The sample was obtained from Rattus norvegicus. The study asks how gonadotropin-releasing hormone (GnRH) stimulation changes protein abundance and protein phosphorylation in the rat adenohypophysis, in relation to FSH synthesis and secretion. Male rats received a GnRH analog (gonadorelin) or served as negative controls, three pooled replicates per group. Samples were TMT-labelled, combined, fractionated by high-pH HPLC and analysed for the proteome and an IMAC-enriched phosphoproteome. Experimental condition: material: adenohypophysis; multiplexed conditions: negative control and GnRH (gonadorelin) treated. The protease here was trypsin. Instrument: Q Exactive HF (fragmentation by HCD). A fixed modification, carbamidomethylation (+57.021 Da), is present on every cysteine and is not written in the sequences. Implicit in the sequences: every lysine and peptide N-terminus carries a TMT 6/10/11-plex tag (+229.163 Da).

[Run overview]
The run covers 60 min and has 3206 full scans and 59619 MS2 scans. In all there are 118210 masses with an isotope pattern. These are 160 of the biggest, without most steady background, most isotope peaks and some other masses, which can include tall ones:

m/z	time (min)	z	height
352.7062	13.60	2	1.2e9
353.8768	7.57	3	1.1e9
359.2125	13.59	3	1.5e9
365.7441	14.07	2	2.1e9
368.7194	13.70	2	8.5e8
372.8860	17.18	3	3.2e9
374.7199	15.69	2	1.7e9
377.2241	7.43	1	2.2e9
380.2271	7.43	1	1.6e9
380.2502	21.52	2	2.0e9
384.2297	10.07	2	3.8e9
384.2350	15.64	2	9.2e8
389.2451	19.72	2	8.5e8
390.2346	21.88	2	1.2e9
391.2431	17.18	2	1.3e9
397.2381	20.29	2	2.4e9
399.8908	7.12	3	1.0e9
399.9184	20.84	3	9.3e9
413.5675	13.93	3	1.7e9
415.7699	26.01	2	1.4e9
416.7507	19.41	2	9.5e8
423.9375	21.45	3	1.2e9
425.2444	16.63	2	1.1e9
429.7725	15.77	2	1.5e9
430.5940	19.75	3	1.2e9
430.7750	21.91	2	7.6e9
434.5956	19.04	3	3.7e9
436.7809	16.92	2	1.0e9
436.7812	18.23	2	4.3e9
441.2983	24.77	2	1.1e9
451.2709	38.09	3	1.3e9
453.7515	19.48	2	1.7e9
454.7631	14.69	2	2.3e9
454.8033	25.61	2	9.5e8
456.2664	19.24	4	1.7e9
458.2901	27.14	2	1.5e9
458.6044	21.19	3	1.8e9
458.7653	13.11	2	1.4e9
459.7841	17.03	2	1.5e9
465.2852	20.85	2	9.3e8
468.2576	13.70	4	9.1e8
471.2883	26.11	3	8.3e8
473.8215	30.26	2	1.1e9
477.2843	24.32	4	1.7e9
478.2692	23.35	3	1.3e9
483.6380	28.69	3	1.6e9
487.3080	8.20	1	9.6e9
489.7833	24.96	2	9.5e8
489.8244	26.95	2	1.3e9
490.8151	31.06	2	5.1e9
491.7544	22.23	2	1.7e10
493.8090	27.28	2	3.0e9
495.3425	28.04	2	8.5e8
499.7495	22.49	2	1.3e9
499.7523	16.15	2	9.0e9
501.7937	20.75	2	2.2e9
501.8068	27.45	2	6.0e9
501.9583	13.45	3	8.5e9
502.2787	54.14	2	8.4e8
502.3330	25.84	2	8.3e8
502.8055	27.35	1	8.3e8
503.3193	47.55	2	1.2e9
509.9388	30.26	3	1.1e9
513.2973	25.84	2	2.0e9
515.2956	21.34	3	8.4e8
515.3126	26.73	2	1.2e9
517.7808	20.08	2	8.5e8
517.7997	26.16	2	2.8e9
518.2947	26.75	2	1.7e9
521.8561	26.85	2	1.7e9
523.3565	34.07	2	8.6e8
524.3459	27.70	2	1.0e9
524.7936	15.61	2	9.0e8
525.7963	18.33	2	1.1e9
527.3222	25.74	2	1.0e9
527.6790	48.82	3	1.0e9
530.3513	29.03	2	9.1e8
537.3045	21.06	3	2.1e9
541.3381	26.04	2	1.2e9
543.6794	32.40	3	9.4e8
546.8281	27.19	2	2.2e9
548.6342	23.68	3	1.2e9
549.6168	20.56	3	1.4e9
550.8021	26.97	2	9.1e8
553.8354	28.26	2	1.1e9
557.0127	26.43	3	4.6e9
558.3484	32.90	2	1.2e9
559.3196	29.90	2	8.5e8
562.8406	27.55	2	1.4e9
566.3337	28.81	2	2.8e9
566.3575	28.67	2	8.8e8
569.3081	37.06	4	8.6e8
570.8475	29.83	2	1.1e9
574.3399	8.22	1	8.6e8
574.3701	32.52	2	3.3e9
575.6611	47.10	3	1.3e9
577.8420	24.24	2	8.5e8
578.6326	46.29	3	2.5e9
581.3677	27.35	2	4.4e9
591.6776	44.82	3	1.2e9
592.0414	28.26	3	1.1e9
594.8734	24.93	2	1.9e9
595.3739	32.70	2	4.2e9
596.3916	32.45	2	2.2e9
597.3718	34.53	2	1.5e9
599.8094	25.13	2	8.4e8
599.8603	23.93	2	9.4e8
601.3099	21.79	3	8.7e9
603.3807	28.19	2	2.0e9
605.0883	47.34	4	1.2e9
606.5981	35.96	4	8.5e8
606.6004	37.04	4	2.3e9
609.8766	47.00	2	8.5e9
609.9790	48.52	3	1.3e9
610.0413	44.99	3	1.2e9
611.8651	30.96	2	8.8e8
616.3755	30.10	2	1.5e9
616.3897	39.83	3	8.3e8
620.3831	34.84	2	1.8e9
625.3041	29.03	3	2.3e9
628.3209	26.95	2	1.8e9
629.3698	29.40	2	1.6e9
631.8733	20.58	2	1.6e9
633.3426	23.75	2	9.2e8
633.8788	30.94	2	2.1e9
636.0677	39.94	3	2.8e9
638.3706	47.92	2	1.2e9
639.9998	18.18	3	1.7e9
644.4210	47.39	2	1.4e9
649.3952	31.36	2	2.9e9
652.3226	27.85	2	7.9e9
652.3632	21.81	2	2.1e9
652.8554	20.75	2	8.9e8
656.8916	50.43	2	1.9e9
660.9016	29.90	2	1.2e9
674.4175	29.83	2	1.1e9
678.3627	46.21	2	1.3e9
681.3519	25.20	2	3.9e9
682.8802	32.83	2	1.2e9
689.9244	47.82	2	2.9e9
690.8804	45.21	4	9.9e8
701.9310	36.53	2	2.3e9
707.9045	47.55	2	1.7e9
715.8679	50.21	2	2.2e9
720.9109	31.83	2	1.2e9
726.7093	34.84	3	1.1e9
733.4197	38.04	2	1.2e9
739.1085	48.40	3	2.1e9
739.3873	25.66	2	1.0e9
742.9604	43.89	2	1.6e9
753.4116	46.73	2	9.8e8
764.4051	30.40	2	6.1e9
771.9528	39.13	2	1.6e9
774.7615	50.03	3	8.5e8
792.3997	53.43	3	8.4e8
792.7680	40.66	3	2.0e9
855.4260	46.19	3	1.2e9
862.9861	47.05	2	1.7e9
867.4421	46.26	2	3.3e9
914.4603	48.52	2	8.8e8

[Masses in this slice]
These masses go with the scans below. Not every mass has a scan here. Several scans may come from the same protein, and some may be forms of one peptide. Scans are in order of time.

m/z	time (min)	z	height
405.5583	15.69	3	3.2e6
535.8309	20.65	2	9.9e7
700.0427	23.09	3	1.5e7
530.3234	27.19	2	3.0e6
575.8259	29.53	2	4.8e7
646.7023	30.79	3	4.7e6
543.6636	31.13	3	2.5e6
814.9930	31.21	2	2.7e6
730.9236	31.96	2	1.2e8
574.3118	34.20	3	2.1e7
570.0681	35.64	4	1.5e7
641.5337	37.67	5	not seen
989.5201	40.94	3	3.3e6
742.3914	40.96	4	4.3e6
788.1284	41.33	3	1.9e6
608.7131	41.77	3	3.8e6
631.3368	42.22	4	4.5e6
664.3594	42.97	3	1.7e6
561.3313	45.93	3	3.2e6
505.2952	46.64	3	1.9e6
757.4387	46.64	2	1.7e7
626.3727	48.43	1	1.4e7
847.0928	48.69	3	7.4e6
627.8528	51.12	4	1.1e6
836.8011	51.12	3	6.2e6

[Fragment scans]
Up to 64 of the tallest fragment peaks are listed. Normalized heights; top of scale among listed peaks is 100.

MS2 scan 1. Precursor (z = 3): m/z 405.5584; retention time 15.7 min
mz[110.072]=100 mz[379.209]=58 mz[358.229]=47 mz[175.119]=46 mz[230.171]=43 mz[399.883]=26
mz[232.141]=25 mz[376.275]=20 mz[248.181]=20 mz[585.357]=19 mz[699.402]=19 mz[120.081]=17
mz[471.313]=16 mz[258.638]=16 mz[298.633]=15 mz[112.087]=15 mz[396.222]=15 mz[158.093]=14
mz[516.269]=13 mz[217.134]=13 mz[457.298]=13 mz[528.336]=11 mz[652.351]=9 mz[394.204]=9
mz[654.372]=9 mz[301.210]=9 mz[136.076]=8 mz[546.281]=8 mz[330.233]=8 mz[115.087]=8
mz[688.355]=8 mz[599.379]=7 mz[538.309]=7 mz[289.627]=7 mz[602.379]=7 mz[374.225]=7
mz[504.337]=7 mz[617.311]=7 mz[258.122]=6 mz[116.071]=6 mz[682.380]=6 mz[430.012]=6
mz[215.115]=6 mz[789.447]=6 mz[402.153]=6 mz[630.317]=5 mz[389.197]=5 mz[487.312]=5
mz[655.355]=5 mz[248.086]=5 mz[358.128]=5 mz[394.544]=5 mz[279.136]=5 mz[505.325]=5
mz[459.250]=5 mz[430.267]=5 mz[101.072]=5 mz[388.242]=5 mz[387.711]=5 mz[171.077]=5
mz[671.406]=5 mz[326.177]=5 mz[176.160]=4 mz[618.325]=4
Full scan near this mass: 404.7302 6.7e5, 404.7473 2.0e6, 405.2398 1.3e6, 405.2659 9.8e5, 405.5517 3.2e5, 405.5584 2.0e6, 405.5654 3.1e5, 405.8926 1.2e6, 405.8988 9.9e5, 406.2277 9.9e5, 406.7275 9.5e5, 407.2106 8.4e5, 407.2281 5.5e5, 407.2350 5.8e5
Fragment ions:
- y1, 175.119
- y2, 232.141
- y3, 379.209
- y4, 516.269
- y4++, 258.638
- y5, 630.317
- b1, 358.229
- b2, 471.313
- b3, 585.357
- b4, 699.402
- y1-NH3, 158.093
- y2-NH3, 215.115
- b4-NH3, 682.380
- a1, 330.233
- a4, 671.406
- prec-NH3+++, 399.883
- imm. Q, 101.072
- imm. H, 110.072
- imm. R-NH3, 112.087
- imm. F, 120.081
- cleaved tag, 230.171
Suggested sequence: QLNNHFGR [99%]
Protein: E3 ubiquitin-protein ligase UBR5 (Ubr5, Q62671)

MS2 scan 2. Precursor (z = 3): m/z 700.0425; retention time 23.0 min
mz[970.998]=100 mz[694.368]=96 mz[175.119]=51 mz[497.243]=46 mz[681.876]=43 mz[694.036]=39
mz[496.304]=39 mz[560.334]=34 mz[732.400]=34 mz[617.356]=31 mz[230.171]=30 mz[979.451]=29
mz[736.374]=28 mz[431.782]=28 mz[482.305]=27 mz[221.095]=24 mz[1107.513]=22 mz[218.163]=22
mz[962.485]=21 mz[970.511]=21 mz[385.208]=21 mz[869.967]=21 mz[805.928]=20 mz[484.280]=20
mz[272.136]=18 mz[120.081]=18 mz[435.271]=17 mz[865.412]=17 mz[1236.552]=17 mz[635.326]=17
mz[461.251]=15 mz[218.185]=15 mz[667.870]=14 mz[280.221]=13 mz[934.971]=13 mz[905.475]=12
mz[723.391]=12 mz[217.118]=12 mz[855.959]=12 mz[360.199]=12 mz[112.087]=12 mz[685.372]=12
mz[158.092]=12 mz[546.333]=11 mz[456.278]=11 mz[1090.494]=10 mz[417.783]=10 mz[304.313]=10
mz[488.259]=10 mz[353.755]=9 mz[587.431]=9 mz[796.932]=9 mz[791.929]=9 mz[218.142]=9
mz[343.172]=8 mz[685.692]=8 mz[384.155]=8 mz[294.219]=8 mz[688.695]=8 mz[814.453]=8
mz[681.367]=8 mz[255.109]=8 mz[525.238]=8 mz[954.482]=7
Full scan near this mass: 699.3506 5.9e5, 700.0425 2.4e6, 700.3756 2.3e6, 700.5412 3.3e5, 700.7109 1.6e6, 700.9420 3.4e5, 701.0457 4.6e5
Fragment ions:
- y1, 175.119
- y3, 360.199
- y4, 488.259
- y5, 635.326
- y6, 736.374
- y7, 865.412
- y8, 979.451
- y9, 1107.513
- y10, 1236.552
- b1, 587.431
- b1++, 294.219
- b3++, 431.782
- b4++, 496.304
- b5++, 560.334
- b6++, 617.356
- b7++, 681.876
- b8++, 732.400
- b9++, 805.928
- b10++, 869.967
- b11++, 905.475
- y1-NH3, 158.092
- y2-NH3, 272.136
- y3-NH3, 343.172
- y9-NH3, 1090.494
- b8-H2O++, 723.391
- b9-H2O++, 796.932
- prec-H2O+++, 694.036
- prec-NH3+++, 694.368
- imm. R-NH3, 112.087
- imm. F, 120.081
- cleaved tag, 230.171
Suggested sequence: KFQEQNETFQANR [99%]
Protein: Golgin subfamily A member 1 (Golga1, A6JEW1)

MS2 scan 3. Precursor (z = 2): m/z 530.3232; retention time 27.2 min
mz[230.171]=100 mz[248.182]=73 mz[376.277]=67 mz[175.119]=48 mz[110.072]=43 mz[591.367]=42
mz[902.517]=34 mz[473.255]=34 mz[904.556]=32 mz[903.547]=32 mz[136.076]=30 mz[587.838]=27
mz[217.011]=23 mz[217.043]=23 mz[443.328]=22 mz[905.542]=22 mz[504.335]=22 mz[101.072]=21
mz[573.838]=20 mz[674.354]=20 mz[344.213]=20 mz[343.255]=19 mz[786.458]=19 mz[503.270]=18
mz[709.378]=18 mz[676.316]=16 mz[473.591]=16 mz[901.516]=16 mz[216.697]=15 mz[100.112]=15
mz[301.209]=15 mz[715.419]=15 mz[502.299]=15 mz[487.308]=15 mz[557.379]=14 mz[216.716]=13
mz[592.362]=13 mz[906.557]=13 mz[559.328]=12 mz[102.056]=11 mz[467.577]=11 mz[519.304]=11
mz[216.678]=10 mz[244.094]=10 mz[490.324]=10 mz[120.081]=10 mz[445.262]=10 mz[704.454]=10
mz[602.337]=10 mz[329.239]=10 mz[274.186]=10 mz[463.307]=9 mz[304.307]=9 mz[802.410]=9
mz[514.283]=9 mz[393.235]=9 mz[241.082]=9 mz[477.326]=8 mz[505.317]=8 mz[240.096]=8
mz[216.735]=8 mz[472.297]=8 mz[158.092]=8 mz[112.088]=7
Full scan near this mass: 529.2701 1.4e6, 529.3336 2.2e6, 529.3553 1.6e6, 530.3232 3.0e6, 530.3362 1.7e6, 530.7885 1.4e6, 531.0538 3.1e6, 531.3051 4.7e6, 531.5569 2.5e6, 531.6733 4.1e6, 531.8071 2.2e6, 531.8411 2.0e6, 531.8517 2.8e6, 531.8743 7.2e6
Fragment ions:
- y1, 175.119
- y2, 274.186
- y5, 557.379
- b1, 301.209
- b3, 503.270
- b4, 602.337
- b5, 715.419
- b6, 786.458
- y1-NH3, 158.092
- imm. R-NH3, 112.088
- cleaved tag, 230.171
Suggested sequence: ASDVLAVR [90%]
Protein: Pyruvate kinase PKLR (Pklr, P12928)

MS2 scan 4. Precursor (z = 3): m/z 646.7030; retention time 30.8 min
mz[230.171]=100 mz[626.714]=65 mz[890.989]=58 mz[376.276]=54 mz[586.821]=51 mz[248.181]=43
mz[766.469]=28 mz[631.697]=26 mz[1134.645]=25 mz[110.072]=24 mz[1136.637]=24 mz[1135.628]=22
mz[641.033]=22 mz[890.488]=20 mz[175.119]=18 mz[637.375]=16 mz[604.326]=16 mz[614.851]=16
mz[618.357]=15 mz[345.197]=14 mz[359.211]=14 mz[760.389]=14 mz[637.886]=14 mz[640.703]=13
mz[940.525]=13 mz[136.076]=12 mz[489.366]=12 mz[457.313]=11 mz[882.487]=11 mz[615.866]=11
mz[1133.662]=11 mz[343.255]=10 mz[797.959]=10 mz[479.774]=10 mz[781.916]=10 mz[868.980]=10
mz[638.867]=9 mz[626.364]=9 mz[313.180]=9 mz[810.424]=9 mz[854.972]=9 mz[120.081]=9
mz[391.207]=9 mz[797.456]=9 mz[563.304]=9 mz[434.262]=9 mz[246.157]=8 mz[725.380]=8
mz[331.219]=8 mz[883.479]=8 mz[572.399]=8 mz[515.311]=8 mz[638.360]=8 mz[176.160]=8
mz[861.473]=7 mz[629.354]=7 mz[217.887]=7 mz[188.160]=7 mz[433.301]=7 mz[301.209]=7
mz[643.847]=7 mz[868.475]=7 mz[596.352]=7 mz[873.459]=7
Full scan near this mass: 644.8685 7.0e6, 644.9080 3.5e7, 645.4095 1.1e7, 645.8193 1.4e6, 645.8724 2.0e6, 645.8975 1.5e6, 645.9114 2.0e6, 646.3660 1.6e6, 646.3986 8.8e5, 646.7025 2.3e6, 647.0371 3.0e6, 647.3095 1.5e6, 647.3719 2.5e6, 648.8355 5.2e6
Fragment ions: nothing assigned
Suggested sequence: unknown

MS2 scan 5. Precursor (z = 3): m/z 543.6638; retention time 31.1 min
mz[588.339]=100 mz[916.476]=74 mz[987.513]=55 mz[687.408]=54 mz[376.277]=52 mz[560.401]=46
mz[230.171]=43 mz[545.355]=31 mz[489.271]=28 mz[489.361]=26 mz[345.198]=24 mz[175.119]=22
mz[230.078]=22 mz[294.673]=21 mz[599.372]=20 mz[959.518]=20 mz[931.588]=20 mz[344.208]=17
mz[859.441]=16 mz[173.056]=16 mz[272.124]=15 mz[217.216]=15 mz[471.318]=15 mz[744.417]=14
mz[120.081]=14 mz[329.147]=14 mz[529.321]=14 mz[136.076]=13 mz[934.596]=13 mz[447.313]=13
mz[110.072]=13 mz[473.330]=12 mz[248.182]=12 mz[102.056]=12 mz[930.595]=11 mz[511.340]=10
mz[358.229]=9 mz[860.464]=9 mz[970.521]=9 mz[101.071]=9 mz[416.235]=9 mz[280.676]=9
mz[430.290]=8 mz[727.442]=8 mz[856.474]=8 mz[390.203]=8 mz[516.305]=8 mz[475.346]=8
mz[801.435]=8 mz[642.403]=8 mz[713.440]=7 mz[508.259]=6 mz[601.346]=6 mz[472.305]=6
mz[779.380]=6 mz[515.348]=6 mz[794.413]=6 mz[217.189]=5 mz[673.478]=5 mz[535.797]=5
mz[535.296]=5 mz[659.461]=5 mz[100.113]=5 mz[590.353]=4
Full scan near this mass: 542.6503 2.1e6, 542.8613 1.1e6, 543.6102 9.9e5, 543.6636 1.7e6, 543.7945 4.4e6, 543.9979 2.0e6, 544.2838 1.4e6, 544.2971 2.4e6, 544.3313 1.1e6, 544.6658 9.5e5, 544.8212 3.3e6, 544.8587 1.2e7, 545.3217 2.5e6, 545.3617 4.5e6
Fragment ions:
- y1, 376.277
- y2, 489.361
- y3, 560.401
- y4, 659.461
- y7+++, 344.208
- b1, 358.229
- b2, 471.318
- b3, 599.372
- b4, 727.442
- b5, 856.474
- b6, 970.521
- imm. Q, 101.071
- imm. E, 102.056
- cleaved tag, 230.171
Suggested sequence: QLQQENVALK [99%]
Protein: Golgin subfamily A member 1 (Golga1, A6JEW1)

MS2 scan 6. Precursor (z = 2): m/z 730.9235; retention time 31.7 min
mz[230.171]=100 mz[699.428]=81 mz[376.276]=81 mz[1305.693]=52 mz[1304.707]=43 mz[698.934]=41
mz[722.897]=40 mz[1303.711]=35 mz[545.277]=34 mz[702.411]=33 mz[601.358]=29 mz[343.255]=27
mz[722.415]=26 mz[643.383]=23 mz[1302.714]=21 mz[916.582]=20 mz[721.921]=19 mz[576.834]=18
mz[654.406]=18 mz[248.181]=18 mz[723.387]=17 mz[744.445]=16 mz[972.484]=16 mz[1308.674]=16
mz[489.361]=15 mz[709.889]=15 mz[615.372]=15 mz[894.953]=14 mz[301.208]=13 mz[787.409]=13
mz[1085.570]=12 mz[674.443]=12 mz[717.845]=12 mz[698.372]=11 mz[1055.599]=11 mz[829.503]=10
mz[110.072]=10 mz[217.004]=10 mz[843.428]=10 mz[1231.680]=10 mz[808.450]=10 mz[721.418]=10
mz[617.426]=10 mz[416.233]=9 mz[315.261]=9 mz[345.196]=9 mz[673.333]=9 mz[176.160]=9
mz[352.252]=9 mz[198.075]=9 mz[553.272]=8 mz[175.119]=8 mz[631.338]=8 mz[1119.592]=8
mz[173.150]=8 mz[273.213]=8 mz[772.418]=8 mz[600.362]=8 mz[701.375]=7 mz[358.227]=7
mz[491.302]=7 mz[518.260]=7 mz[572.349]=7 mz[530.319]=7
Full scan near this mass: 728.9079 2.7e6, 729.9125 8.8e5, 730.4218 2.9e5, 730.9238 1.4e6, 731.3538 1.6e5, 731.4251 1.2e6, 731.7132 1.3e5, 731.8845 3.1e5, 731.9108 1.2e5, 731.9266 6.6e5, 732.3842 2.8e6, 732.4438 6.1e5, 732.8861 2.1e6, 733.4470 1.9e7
Fragment ions:
- y1, 376.276
- y2, 489.361
- y3, 617.426
- y4, 674.443
- y6, 916.582
- b1, 301.208
- b3, 545.277
- b5, 787.409
- b7, 972.484
- b8, 1085.570
- a1, 273.213
- prec-H2O++, 721.921
- prec-NH3++, 722.415
- cleaved tag, 230.171
Suggested sequence: AEDLEGQIK [99%]
Protein: Early endosome antigen 1 (Eea1, A0A8I6AIN6)

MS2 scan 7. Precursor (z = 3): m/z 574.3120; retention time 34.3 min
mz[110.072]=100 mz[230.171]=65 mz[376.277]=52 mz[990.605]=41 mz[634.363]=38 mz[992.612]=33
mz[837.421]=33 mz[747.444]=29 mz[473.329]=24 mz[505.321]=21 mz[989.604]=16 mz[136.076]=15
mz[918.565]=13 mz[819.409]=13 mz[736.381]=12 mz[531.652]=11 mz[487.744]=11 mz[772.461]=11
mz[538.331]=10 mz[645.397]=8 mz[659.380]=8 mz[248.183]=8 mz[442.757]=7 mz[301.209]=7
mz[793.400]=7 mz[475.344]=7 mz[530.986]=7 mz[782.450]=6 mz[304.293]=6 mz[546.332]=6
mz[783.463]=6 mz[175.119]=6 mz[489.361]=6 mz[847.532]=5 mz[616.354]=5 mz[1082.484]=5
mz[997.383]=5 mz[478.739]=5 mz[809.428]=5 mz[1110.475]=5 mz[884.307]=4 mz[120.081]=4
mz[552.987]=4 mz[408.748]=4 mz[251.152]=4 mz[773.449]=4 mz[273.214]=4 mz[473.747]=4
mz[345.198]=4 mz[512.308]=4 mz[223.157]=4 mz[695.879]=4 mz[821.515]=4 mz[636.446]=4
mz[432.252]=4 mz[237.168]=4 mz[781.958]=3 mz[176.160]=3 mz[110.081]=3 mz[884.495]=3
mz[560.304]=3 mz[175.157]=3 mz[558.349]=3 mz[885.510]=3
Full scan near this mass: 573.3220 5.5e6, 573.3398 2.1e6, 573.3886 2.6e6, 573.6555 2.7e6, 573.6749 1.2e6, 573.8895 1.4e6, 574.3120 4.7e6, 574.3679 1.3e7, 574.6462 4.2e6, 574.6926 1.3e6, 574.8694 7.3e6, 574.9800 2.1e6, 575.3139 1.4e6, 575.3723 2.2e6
Fragment ions:
- y1, 376.277
- y2, 505.321
- y3, 634.363
- y4, 747.444
- y5++, 442.757
- b1, 345.198
- b5, 837.421
- b6++, 487.744
- y3-H2O, 616.354
- b5-H2O, 819.409
- b6-H2O++, 478.739
- a5, 809.428
- HL-CO internal, 223.157
- HL internal, 251.152
- imm. H, 110.072
- imm. Y, 136.076
- cleaved tag, 230.171
Suggested sequence: DLDYTHLEEK [99%]
Protein: Early endosome antigen 1 (Eea1, A0A8I6AIN6)

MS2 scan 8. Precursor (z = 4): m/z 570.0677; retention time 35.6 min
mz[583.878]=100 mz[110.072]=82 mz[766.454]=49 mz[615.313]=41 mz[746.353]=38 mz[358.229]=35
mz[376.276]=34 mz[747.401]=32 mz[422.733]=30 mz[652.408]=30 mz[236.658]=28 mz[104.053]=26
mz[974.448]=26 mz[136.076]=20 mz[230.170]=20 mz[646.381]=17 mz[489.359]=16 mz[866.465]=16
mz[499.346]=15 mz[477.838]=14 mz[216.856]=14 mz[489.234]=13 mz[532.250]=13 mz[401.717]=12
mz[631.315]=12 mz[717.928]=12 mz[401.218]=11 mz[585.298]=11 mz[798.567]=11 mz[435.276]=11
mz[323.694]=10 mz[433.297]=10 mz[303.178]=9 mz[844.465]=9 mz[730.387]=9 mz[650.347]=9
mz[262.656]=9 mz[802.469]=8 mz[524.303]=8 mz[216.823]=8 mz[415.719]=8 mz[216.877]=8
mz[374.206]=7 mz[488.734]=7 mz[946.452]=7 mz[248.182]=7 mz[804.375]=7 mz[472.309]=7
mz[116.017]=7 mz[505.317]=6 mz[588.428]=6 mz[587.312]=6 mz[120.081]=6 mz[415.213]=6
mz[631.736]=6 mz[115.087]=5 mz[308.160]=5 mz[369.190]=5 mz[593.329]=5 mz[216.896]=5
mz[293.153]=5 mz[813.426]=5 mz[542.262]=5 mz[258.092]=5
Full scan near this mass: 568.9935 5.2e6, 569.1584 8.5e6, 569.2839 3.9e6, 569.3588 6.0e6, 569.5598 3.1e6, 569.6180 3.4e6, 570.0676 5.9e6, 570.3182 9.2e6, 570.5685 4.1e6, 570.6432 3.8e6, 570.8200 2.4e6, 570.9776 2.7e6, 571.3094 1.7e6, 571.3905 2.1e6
Fragment ions:
- y1, 376.276
- y2, 489.359
- y3, 588.428
- y5, 798.567
- y6++, 477.838
- y8++, 583.878
- y9++, 652.408
- y9+++, 435.276
- y10++, 717.928
- y11++, 766.454
- b1, 358.229
- b3, 615.313
- b4, 746.353
- b6, 974.448
- a3, 587.312
- a6, 946.452
- PC internal, 258.092
- PDR internal, 369.190
- imm. M, 104.053
- imm. H, 110.072
- cleaved tag, 230.170
Suggested sequence: QPCMPMHPDRPLVIK [99%]
Protein: Signal transducer and activator of transcription 3 (Stat3, P52631)
Likely also present: GVLM[Oxidation]YGPPGCGK, charge 3, m/z 570.64; its peaks: y2 433.297, b3 499.346, y3 593.329, b4 646.381, y4 650.347, y5 747.401, b6 866.465

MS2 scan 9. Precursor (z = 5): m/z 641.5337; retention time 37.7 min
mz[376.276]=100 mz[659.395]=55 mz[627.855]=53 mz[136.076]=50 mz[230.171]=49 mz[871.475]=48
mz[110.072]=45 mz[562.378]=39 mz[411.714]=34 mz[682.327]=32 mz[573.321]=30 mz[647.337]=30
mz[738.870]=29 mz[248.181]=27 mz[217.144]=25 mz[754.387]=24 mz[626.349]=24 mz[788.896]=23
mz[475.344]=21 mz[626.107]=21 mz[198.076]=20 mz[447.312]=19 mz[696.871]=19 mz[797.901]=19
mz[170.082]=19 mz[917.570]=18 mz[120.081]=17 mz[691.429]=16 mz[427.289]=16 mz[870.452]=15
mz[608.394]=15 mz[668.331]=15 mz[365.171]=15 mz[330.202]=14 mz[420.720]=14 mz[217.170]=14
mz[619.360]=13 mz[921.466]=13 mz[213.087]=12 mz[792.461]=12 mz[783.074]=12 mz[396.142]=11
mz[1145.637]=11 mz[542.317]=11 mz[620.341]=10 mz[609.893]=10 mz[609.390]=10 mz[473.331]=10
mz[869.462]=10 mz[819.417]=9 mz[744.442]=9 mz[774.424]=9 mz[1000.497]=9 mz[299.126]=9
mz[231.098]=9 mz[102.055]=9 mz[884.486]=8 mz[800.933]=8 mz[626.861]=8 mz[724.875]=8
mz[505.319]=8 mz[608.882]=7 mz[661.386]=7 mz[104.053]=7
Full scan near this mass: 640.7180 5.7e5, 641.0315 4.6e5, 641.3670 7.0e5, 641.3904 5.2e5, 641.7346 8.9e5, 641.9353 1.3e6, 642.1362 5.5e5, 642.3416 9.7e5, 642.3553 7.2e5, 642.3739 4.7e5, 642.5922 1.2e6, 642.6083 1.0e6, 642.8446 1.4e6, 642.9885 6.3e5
Fragment ions: nothing assigned
Suggested sequence: no peptide assigned

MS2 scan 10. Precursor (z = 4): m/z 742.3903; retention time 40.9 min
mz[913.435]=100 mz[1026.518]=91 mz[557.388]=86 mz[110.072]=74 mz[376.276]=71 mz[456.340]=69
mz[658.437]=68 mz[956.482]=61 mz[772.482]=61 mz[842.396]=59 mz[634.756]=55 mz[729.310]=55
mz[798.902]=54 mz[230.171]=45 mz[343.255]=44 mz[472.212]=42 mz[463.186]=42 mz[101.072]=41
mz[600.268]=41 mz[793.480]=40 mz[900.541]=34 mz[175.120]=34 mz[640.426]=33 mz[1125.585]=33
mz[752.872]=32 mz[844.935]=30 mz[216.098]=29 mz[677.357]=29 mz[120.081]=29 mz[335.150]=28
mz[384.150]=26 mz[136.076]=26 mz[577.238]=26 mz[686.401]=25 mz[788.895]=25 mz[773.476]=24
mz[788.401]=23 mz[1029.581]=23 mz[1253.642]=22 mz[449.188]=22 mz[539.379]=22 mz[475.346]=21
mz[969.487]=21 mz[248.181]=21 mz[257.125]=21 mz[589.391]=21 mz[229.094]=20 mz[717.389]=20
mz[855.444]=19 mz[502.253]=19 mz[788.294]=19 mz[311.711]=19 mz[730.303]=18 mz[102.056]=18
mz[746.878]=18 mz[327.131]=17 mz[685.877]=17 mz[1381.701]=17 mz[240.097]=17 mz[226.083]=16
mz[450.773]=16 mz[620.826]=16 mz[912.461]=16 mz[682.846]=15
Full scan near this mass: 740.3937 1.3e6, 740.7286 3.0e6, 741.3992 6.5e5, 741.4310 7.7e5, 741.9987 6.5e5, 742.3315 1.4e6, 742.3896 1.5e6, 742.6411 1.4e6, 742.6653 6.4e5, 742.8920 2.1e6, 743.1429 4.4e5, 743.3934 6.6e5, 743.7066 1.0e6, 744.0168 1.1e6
Fragment ions:
- y1, 175.120
- y2, 335.150
- y3, 472.212
- y4, 600.268
- y5, 729.310
- y6, 842.396
- y7, 913.435
- y8, 1026.518
- y9, 1125.585
- y10, 1253.642
- y11, 1381.701
- y13++, 798.902
- y14++, 855.444
- y15++, 912.461
- y16++, 969.487
- b1, 343.255
- b2, 456.340
- b3, 557.388
- b4, 658.437
- b5, 772.482
- b6, 900.541
- b7, 1029.581
- y11-NH3++, 682.846
- y12-NH3++, 746.878
- b3-H2O, 539.379
- b4-H2O, 640.426
- TN internal, 216.098
- NN internal, 229.094
- QQ internal, 257.125
- imm. Q, 101.072
- imm. E, 102.056
- imm. H, 110.072
- cleaved tag, 230.171
Suggested sequence: LITTNQENNLSQQQVLALEQHCR [99%]
Protein: Golgin subfamily A member 1 (Golga1, A6JEW1)

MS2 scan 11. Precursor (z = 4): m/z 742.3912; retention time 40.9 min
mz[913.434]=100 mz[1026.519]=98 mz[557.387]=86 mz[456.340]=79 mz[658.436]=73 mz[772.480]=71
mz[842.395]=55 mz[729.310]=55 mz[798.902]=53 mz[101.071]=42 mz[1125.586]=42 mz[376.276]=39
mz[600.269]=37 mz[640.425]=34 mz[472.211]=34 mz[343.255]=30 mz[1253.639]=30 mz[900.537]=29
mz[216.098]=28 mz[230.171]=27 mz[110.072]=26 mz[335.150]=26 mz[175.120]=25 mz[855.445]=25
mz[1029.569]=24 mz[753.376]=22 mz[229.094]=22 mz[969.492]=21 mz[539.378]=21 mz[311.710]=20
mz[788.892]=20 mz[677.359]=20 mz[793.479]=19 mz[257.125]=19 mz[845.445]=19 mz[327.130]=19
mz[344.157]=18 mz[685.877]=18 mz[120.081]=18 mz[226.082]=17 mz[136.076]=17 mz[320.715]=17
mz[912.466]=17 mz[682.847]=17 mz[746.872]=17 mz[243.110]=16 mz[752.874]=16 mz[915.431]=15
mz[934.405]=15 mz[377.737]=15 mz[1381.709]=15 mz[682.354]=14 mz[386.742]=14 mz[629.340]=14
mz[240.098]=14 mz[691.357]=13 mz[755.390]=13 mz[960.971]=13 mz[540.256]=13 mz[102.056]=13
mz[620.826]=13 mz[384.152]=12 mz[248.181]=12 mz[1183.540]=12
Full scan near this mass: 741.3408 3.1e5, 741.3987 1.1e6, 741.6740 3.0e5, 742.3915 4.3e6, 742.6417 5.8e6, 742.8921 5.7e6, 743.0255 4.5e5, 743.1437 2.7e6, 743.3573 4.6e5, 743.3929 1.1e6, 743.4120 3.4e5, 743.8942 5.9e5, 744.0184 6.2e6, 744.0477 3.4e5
Same precursor as scan 10 and at about the same time. The peaks in common include that scan's y8, y9, y10, y11, y13++, y14++, y15++ and y16++.
Fragment ions:
- y1, 175.120
- y2, 335.150
- y3, 472.211
- y4, 600.269
- y5, 729.310
- y6, 842.395
- y7, 913.434
- y8, 1026.519
- y9, 1125.586
- y10, 1253.639
- y11, 1381.709
- y11++, 691.357
- y12++, 755.390
- y13++, 798.902
- y14++, 855.445
- y15++, 912.466
- y16++, 969.492
- b1, 343.255
- b2, 456.340
- b3, 557.387
- b4, 658.436
- b5, 772.480
- b6, 900.537
- y11-H2O++, 682.354
- y11-NH3++, 682.847
- y12-NH3++, 746.872
- y16-NH3++, 960.971
- b3-H2O, 539.378
- b4-H2O, 640.425
- TN internal, 216.098
- NN internal, 229.094
- NQ internal, 243.110
- QQ internal, 257.125
- TNQ internal, 344.157
- imm. Q, 101.071
- imm. E, 102.056
- imm. H, 110.072
- cleaved tag, 230.171
Suggested sequence: LITTNQENNLSQQQVLALEQHCR [99%]
Protein: Golgin subfamily A member 1 (Golga1, A6JEW1)

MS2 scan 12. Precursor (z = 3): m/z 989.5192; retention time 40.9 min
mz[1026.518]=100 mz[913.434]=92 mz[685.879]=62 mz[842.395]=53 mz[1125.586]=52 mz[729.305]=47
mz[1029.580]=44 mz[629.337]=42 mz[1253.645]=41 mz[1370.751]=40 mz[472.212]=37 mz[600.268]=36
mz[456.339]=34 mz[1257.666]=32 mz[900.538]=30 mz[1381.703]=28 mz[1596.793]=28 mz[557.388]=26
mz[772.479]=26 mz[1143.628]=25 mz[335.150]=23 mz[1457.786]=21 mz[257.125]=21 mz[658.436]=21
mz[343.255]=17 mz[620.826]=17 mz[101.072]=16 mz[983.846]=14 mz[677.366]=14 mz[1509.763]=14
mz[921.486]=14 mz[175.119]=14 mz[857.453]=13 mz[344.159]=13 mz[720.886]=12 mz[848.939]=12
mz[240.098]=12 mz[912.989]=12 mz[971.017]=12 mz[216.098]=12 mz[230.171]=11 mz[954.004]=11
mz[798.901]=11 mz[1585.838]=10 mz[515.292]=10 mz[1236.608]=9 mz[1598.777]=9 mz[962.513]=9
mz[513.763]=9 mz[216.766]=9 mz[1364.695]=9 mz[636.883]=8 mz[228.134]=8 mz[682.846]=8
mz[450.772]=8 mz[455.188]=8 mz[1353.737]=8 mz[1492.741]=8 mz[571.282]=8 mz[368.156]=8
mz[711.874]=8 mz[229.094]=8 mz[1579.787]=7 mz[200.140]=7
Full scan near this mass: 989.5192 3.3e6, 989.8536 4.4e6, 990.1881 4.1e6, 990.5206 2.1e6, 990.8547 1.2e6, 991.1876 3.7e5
Same neutral mass as scan 11, in a different charge state and at about the same time. Recurring here: scan 11's y5, y6, y7, y8, y9, y10, y11 and y13++.
Fragment ions:
- y1, 175.119
- y2, 335.150
- y3, 472.212
- y4, 600.268
- y5, 729.305
- y6, 842.395
- y7, 913.434
- y8, 1026.518
- y8++, 513.763
- y9, 1125.586
- y10, 1253.645
- y11, 1381.703
- y12, 1509.763
- y13, 1596.793
- y13++, 798.901
- b1, 343.255
- b2, 456.339
- b3, 557.388
- b4, 658.436
- b5, 772.479
- b6, 900.538
- b7, 1029.580
- b8, 1143.628
- b9, 1257.666
- b10, 1370.751
- b11, 1457.786
- b12, 1585.838
- y3-NH3, 455.188
- y10-NH3, 1236.608
- y11-NH3++, 682.846
- y12-NH3, 1492.741
- b10-NH3, 1353.737
- prec-NH3+++, 983.846
- NL-CO internal, 200.140
- TN internal, 216.098
- NL internal, 228.134
- NN internal, 229.094
- QQ internal, 257.125
- TNQ internal, 344.159
- imm. Q, 101.072
- cleaved tag, 230.171
Suggested sequence: LITTNQENNLSQQQVLALEQHCR [99%]
Protein: Golgin subfamily A member 1 (Golga1, A6JEW1)

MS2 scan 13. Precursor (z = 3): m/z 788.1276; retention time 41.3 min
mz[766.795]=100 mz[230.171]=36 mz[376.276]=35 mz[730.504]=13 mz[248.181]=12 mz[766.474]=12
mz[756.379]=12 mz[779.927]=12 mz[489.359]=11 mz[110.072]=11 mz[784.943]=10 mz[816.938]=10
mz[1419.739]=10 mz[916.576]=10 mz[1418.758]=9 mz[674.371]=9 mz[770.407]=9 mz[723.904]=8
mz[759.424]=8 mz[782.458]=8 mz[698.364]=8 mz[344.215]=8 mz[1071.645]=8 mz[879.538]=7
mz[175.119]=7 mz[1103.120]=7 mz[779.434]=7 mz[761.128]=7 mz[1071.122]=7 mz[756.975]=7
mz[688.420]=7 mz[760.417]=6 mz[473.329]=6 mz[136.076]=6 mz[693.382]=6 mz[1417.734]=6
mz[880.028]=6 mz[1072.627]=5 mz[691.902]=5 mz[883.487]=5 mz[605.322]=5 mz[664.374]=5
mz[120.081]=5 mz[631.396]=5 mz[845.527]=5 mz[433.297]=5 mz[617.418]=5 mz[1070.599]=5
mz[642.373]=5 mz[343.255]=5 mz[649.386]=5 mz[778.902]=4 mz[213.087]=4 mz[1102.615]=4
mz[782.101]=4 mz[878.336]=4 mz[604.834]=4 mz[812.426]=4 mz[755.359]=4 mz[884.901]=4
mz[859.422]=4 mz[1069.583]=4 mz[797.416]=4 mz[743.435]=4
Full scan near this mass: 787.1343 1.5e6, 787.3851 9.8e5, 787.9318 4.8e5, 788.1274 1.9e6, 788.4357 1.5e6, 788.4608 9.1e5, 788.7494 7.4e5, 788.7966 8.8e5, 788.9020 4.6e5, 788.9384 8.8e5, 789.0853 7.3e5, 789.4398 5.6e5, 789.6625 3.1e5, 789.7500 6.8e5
Fragment ions:
- y1, 376.276
- y2, 489.359
- y3, 617.418
- y4, 730.504
- y5, 845.527
- y11++, 879.538
- b1, 343.255
- b3, 605.322
- b7++, 674.371
- b8++, 723.904
- b9++, 759.424
- b10++, 816.938
- y10-H2O++, 691.902
- prec-CH4SO+++, 766.795
- prec-NH3+++, 782.458
- cleaved tag, 230.171
Suggested sequence: LM[Oxidation]DKEQQVADLQLK [99%]
Protein: Early endosome antigen 1 (Eea1, A0A8I6AIN6)

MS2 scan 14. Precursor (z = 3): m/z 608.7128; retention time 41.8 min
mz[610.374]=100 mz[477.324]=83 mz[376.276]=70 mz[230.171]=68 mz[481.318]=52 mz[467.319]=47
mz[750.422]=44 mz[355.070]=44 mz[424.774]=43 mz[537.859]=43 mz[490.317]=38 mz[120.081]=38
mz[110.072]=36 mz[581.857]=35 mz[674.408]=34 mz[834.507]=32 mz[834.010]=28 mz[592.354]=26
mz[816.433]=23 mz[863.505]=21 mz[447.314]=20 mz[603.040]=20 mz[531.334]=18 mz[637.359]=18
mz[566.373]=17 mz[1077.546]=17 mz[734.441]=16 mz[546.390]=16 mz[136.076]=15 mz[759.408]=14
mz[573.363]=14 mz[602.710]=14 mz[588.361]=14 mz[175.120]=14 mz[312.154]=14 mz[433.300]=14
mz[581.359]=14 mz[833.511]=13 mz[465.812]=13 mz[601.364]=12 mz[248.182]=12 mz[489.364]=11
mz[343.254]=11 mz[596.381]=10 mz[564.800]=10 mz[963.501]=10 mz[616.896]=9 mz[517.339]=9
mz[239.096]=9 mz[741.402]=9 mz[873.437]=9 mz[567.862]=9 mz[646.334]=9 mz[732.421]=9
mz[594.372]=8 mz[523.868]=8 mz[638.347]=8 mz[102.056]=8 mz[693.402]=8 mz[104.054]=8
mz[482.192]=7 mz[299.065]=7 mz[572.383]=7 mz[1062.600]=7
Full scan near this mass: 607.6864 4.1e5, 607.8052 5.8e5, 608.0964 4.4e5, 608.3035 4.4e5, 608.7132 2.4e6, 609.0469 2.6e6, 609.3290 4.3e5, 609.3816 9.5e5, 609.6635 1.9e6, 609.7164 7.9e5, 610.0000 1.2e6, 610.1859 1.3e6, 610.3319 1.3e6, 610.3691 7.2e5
Fragment ions:
- y1, 376.276
- y2, 477.324
- y3, 592.354
- y4, 693.402
- y5, 750.422
- y6, 863.505
- b3++, 424.774
- b4++, 481.318
- b5++, 537.859
- b6++, 566.373
- b7++, 616.896
- b8++, 674.408
- prec-H2O+++, 602.710
- prec-NH3+++, 603.040
- imm. F, 120.081
- cleaved tag, 230.171
Suggested sequence: KFNILGTN[Deamidated]TK [99%]
Protein: Signal transducer and activator of transcription 3 (Stat3, P52631)

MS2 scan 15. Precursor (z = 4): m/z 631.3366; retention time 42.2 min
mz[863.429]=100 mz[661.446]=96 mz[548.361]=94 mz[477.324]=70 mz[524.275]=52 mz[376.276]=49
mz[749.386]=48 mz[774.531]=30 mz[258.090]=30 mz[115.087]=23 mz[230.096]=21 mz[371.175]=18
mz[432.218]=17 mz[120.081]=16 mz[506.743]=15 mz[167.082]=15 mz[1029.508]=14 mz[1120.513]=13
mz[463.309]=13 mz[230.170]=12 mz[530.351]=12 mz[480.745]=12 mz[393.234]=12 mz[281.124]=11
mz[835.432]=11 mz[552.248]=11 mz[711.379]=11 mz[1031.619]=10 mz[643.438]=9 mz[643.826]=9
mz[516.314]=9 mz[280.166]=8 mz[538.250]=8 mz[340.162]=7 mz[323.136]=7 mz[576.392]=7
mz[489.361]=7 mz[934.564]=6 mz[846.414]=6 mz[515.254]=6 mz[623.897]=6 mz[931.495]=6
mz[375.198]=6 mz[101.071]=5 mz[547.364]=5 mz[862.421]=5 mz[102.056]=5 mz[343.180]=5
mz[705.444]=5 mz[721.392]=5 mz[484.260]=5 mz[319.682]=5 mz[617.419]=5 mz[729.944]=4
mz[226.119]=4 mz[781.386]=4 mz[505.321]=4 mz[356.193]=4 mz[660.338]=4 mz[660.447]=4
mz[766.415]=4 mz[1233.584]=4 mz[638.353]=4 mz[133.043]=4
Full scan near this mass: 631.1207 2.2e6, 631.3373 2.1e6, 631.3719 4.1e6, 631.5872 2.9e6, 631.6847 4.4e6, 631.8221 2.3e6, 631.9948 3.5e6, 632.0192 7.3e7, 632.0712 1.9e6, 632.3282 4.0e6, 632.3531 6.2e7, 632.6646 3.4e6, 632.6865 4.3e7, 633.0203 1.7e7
Fragment ions:
- y1, 376.276
- y2, 463.309
- y3, 576.392
- b9++, 643.826
- b11++, 781.386
- y9-H2O++, 638.353
- imm. Q, 101.071
- imm. E, 102.056
- imm. F, 120.081
- cleaved tag, 230.170
Suggested sequence: RDEIDELEGFQQQEISK [90%]
Protein: Golgin subfamily A member 1 (Golga1, A6JEW1)

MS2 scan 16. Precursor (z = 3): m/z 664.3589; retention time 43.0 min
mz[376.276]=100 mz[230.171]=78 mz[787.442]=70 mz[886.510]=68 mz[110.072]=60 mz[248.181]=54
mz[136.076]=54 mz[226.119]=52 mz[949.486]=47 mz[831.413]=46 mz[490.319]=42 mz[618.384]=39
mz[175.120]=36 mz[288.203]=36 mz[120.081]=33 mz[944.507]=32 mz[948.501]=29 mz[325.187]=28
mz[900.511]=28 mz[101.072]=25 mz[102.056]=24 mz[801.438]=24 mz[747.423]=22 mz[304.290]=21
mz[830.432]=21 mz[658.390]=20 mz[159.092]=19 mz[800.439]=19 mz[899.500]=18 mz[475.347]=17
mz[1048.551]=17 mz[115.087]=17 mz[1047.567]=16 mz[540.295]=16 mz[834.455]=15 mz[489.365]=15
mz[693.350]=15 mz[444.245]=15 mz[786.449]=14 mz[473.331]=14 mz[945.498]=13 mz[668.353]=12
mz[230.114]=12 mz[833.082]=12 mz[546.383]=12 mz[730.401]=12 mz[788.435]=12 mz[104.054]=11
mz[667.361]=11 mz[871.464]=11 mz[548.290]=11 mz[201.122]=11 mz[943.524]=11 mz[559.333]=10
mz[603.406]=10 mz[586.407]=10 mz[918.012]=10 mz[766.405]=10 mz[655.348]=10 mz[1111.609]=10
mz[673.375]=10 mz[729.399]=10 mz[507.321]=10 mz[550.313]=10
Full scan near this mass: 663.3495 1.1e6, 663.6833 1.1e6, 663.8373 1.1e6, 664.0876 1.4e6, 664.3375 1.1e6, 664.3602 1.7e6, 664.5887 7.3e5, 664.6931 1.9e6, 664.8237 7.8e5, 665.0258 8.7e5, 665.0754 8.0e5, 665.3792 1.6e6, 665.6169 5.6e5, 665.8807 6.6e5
Fragment ions:
- y1, 175.120
- y2, 288.203
- y4, 540.295
- y5, 668.353
- y6, 831.413
- y7, 944.507
- b2, 490.319
- b3, 618.384
- b4, 747.423
- b5, 834.455
- b6, 948.501
- b7, 1047.567
- b4-NH3, 730.401
- imm. Q, 101.072
- imm. E, 102.056
- imm. H, 110.072
- imm. F, 120.081
- imm. Y, 136.076
- cleaved tag, 230.171
Suggested sequence: FLQESNVLYQHN[Deamidated]LR [98%]
Protein: Signal transducer and activator of transcription 3 (Stat3, P52631)

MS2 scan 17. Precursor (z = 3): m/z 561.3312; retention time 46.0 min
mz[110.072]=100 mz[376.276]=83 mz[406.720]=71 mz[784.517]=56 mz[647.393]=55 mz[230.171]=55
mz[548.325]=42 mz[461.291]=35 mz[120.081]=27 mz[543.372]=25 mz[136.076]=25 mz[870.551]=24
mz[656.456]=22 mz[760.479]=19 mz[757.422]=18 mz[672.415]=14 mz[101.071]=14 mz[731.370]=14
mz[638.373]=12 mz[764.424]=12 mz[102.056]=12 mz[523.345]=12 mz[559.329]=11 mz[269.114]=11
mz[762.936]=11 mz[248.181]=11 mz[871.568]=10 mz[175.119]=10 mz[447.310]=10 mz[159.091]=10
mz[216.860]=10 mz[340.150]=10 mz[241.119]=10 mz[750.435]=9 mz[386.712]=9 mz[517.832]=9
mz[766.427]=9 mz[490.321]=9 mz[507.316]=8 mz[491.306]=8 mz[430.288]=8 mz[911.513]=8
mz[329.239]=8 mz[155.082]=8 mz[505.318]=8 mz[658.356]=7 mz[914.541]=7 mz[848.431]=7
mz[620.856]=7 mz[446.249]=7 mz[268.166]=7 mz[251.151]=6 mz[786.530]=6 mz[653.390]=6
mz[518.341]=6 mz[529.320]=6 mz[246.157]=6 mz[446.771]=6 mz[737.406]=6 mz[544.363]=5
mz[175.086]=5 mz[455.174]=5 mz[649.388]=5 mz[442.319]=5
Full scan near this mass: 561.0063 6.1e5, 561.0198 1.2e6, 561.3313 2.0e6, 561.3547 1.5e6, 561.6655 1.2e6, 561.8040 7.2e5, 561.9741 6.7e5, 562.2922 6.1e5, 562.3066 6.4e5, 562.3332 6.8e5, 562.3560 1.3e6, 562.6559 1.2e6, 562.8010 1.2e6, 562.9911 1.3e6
Fragment ions: nothing assigned
Suggested sequence: unassigned

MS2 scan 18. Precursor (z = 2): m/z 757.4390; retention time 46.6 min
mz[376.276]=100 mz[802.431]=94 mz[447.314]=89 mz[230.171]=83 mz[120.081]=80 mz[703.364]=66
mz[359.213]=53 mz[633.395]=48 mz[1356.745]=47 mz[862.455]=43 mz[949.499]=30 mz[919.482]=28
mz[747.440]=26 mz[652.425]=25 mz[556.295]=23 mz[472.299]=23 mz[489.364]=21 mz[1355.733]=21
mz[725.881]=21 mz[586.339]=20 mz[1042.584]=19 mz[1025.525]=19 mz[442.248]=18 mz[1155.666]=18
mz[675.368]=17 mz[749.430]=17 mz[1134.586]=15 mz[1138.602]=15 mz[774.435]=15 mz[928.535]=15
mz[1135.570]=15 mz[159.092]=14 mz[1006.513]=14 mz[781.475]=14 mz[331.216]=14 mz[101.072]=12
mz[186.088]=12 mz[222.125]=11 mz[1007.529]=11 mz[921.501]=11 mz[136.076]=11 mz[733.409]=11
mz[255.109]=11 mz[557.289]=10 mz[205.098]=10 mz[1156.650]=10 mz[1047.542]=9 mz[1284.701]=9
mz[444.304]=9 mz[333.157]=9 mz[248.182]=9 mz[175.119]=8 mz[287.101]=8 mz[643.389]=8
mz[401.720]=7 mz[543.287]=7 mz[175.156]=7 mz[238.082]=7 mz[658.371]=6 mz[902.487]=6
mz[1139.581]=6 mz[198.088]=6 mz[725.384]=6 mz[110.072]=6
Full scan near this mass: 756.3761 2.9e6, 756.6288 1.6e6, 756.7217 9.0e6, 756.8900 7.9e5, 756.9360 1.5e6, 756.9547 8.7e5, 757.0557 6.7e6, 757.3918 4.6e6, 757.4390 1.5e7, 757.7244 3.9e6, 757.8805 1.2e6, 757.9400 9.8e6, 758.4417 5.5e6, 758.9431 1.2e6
Fragment ions:
- y1, 376.276
- y2, 489.364
- y3, 652.425
- y4, 781.475
- y5, 928.535
- y6, 1042.584
- y7, 1155.666
- b1, 359.213
- b2, 472.299
- b3, 586.339
- b4, 733.409
- b5, 862.455
- b6, 1025.525
- b7, 1138.602
- a1, 331.216
- a2, 444.304
- imm. F, 120.081
- imm. Y, 136.076
- cleaved tag, 230.171
Suggested sequence: EINFEYLK [99%]
Protein: Golgin subfamily A member 1 (Golga1, A6JEW1)

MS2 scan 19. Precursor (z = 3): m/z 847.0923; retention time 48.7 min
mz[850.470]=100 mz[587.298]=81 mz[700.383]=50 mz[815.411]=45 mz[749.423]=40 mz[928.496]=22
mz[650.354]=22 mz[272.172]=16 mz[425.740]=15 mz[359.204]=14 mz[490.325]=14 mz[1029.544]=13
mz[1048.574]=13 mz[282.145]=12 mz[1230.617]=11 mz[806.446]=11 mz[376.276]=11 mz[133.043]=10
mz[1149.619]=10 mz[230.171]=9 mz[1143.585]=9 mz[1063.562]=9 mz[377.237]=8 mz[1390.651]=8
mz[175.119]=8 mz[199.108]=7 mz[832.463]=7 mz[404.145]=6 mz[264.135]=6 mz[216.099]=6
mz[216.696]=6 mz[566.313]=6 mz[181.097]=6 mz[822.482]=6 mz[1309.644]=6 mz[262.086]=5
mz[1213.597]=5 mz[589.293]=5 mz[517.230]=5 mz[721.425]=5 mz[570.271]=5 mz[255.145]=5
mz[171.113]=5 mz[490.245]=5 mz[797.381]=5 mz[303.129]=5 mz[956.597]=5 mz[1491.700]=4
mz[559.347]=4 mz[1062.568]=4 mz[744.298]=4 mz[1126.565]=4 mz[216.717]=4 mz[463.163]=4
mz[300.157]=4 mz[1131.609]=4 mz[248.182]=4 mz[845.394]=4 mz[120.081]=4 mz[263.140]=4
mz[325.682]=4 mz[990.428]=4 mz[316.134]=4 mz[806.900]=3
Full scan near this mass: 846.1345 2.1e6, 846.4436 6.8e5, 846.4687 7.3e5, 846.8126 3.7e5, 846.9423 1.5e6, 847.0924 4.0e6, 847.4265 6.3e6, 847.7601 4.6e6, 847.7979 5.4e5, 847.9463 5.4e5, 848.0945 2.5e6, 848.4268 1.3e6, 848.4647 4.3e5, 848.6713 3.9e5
Fragment ions:
- y1, 175.119
- y2, 272.172
- y3, 359.204
- y4, 490.245
- y5, 587.298
- y6, 700.383
- y7, 815.411
- y8, 928.496
- y9, 1029.544
- y10, 1143.585
- y11, 1230.617
- y12, 1390.651
- y13, 1491.700
- y15++, 845.394
- b1, 377.237
- b2, 490.325
- b3, 650.354
- b4, 749.423
- b5, 850.470
- b7, 1048.574
- b8, 1149.619
- b9, 1309.644
- y2-NH3, 255.145
- y5-NH3, 570.271
- y10-NH3, 1126.565
- y11-NH3, 1213.597
- b5-H2O, 832.463
- b8-H2O, 1131.609
- a4, 721.425
- a5, 822.482
- TP-CO internal, 171.113
- TP-H2O internal, 181.097
- TP internal, 199.108
- NT internal, 216.099
- TC internal, 262.086
- TPT-H2O internal, 282.145
- TPT internal, 300.157
- SNT internal, 303.129
- PMS internal, 316.134
- TCSN internal, 463.163
- imm. F, 120.081
- imm. C(cam), 133.043
- cleaved tag, 230.171
Suggested sequence: FICVTPTTCSNTIDLPMSPR [99%]
Protein: Signal transducer and activator of transcription 3 (Stat3, P52631)

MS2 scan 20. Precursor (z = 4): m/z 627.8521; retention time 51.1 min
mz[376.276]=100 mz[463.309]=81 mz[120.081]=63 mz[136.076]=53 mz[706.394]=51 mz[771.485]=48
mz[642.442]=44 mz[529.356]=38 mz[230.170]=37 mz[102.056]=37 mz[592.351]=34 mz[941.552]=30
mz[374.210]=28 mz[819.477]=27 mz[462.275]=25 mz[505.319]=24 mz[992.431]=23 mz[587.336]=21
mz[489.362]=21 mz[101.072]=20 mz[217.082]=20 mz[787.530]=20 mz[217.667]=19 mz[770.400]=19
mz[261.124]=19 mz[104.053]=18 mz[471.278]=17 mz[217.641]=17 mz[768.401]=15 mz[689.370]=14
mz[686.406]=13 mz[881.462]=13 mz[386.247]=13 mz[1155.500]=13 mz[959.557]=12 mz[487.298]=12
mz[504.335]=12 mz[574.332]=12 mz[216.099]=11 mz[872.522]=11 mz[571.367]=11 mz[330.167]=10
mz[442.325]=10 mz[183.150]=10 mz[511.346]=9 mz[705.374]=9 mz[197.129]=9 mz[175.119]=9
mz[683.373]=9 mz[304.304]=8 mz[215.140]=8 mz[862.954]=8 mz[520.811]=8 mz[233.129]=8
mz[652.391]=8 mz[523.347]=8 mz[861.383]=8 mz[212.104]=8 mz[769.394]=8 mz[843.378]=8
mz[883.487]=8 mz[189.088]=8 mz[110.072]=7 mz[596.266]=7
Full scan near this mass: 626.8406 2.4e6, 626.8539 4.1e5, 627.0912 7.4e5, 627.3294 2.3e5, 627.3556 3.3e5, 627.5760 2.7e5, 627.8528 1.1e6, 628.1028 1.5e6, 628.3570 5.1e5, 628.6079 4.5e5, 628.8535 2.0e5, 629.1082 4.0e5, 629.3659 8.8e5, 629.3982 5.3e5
Fragment ions:
- y1, 376.276
- y2, 463.309
- y3, 592.351
- y4, 706.394
- y5, 819.477
- b2, 442.325
- b3, 529.356
- b4, 642.442
- b5, 771.485
- b6, 872.522
- b7, 959.557
- y3-H2O, 574.332
- y4-NH3, 689.370
- b3-H2O, 511.346
- b7-H2O, 941.552
- SLE internal, 330.167
- imm. Q, 101.072
- imm. E, 102.056
- cleaved tag, 230.170
Suggested sequence: VLSLETSVSELSSQLNESK [99%]
Protein: Early endosome antigen 1 (Eea1, A0A8I6AIN6)

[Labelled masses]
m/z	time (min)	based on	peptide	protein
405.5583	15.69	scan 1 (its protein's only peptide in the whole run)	QLNNHFGR	Ubr5 (rests on one peptide)
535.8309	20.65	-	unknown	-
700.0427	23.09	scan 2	KFQEQNETFQANR	Golga1
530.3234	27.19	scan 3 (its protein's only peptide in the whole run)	ASDVLAVR	Pklr (rests on one peptide)
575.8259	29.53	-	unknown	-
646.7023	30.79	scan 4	unknown	-
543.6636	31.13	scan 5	QLQQENVALK	Golga1
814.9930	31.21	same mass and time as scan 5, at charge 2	QLQQENVALK	Golga1
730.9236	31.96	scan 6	AEDLEGQIK	Eea1
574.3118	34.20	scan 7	DLDYTHLEEK	Eea1
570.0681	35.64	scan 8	QPCMPMHPDRPLVIK	Stat3
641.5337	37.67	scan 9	unknown	-
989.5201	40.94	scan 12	LITTNQENNLSQQQVLALEQHCR	Golga1
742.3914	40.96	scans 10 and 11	LITTNQENNLSQQQVLALEQHCR	Golga1
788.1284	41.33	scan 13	LM[Oxidation]DKEQQVADLQLK	Eea1
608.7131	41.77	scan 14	KFNILGTN[Deamidated]TK	Stat3
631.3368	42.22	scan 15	RDEIDELEGFQQQEISK	Golga1
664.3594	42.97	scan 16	FLQESNVLYQHN[Deamidated]LR	Stat3
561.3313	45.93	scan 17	unknown	-
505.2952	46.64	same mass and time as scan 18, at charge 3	EINFEYLK	Golga1
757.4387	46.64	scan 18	EINFEYLK	Golga1
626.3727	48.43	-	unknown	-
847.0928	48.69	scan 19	FICVTPTTCSNTIDLPMSPR	Stat3
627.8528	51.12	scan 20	VLSLETSVSELSSQLNESK	Eea1
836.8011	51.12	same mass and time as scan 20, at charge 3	VLSLETSVSELSSQLNESK	Eea1

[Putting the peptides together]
- Scans 2, 5, 10, 11, 12, 15 and 18: 5 peptides of Golgin subfamily A member 1 (Golga1, A6JEW1). These scans cover residues 105-117, 167-183, 387-409, 439-448 and 683-690 of its 758 residues.
- Scans 6, 7, 13 and 20: 4 peptides of Early endosome antigen 1 (Eea1, A0A8I6AIN6). These scans cover residues 462-471, 595-608, 763-781 and 872-880 of its 1558 residues.
- Scans 8, 14, 16 and 19: 4 peptides of Signal transducer and activator of transcription 3 (Stat3, P52631). These scans cover residues 71-84, 326-340, 383-392 and 710-729 of its 770 residues.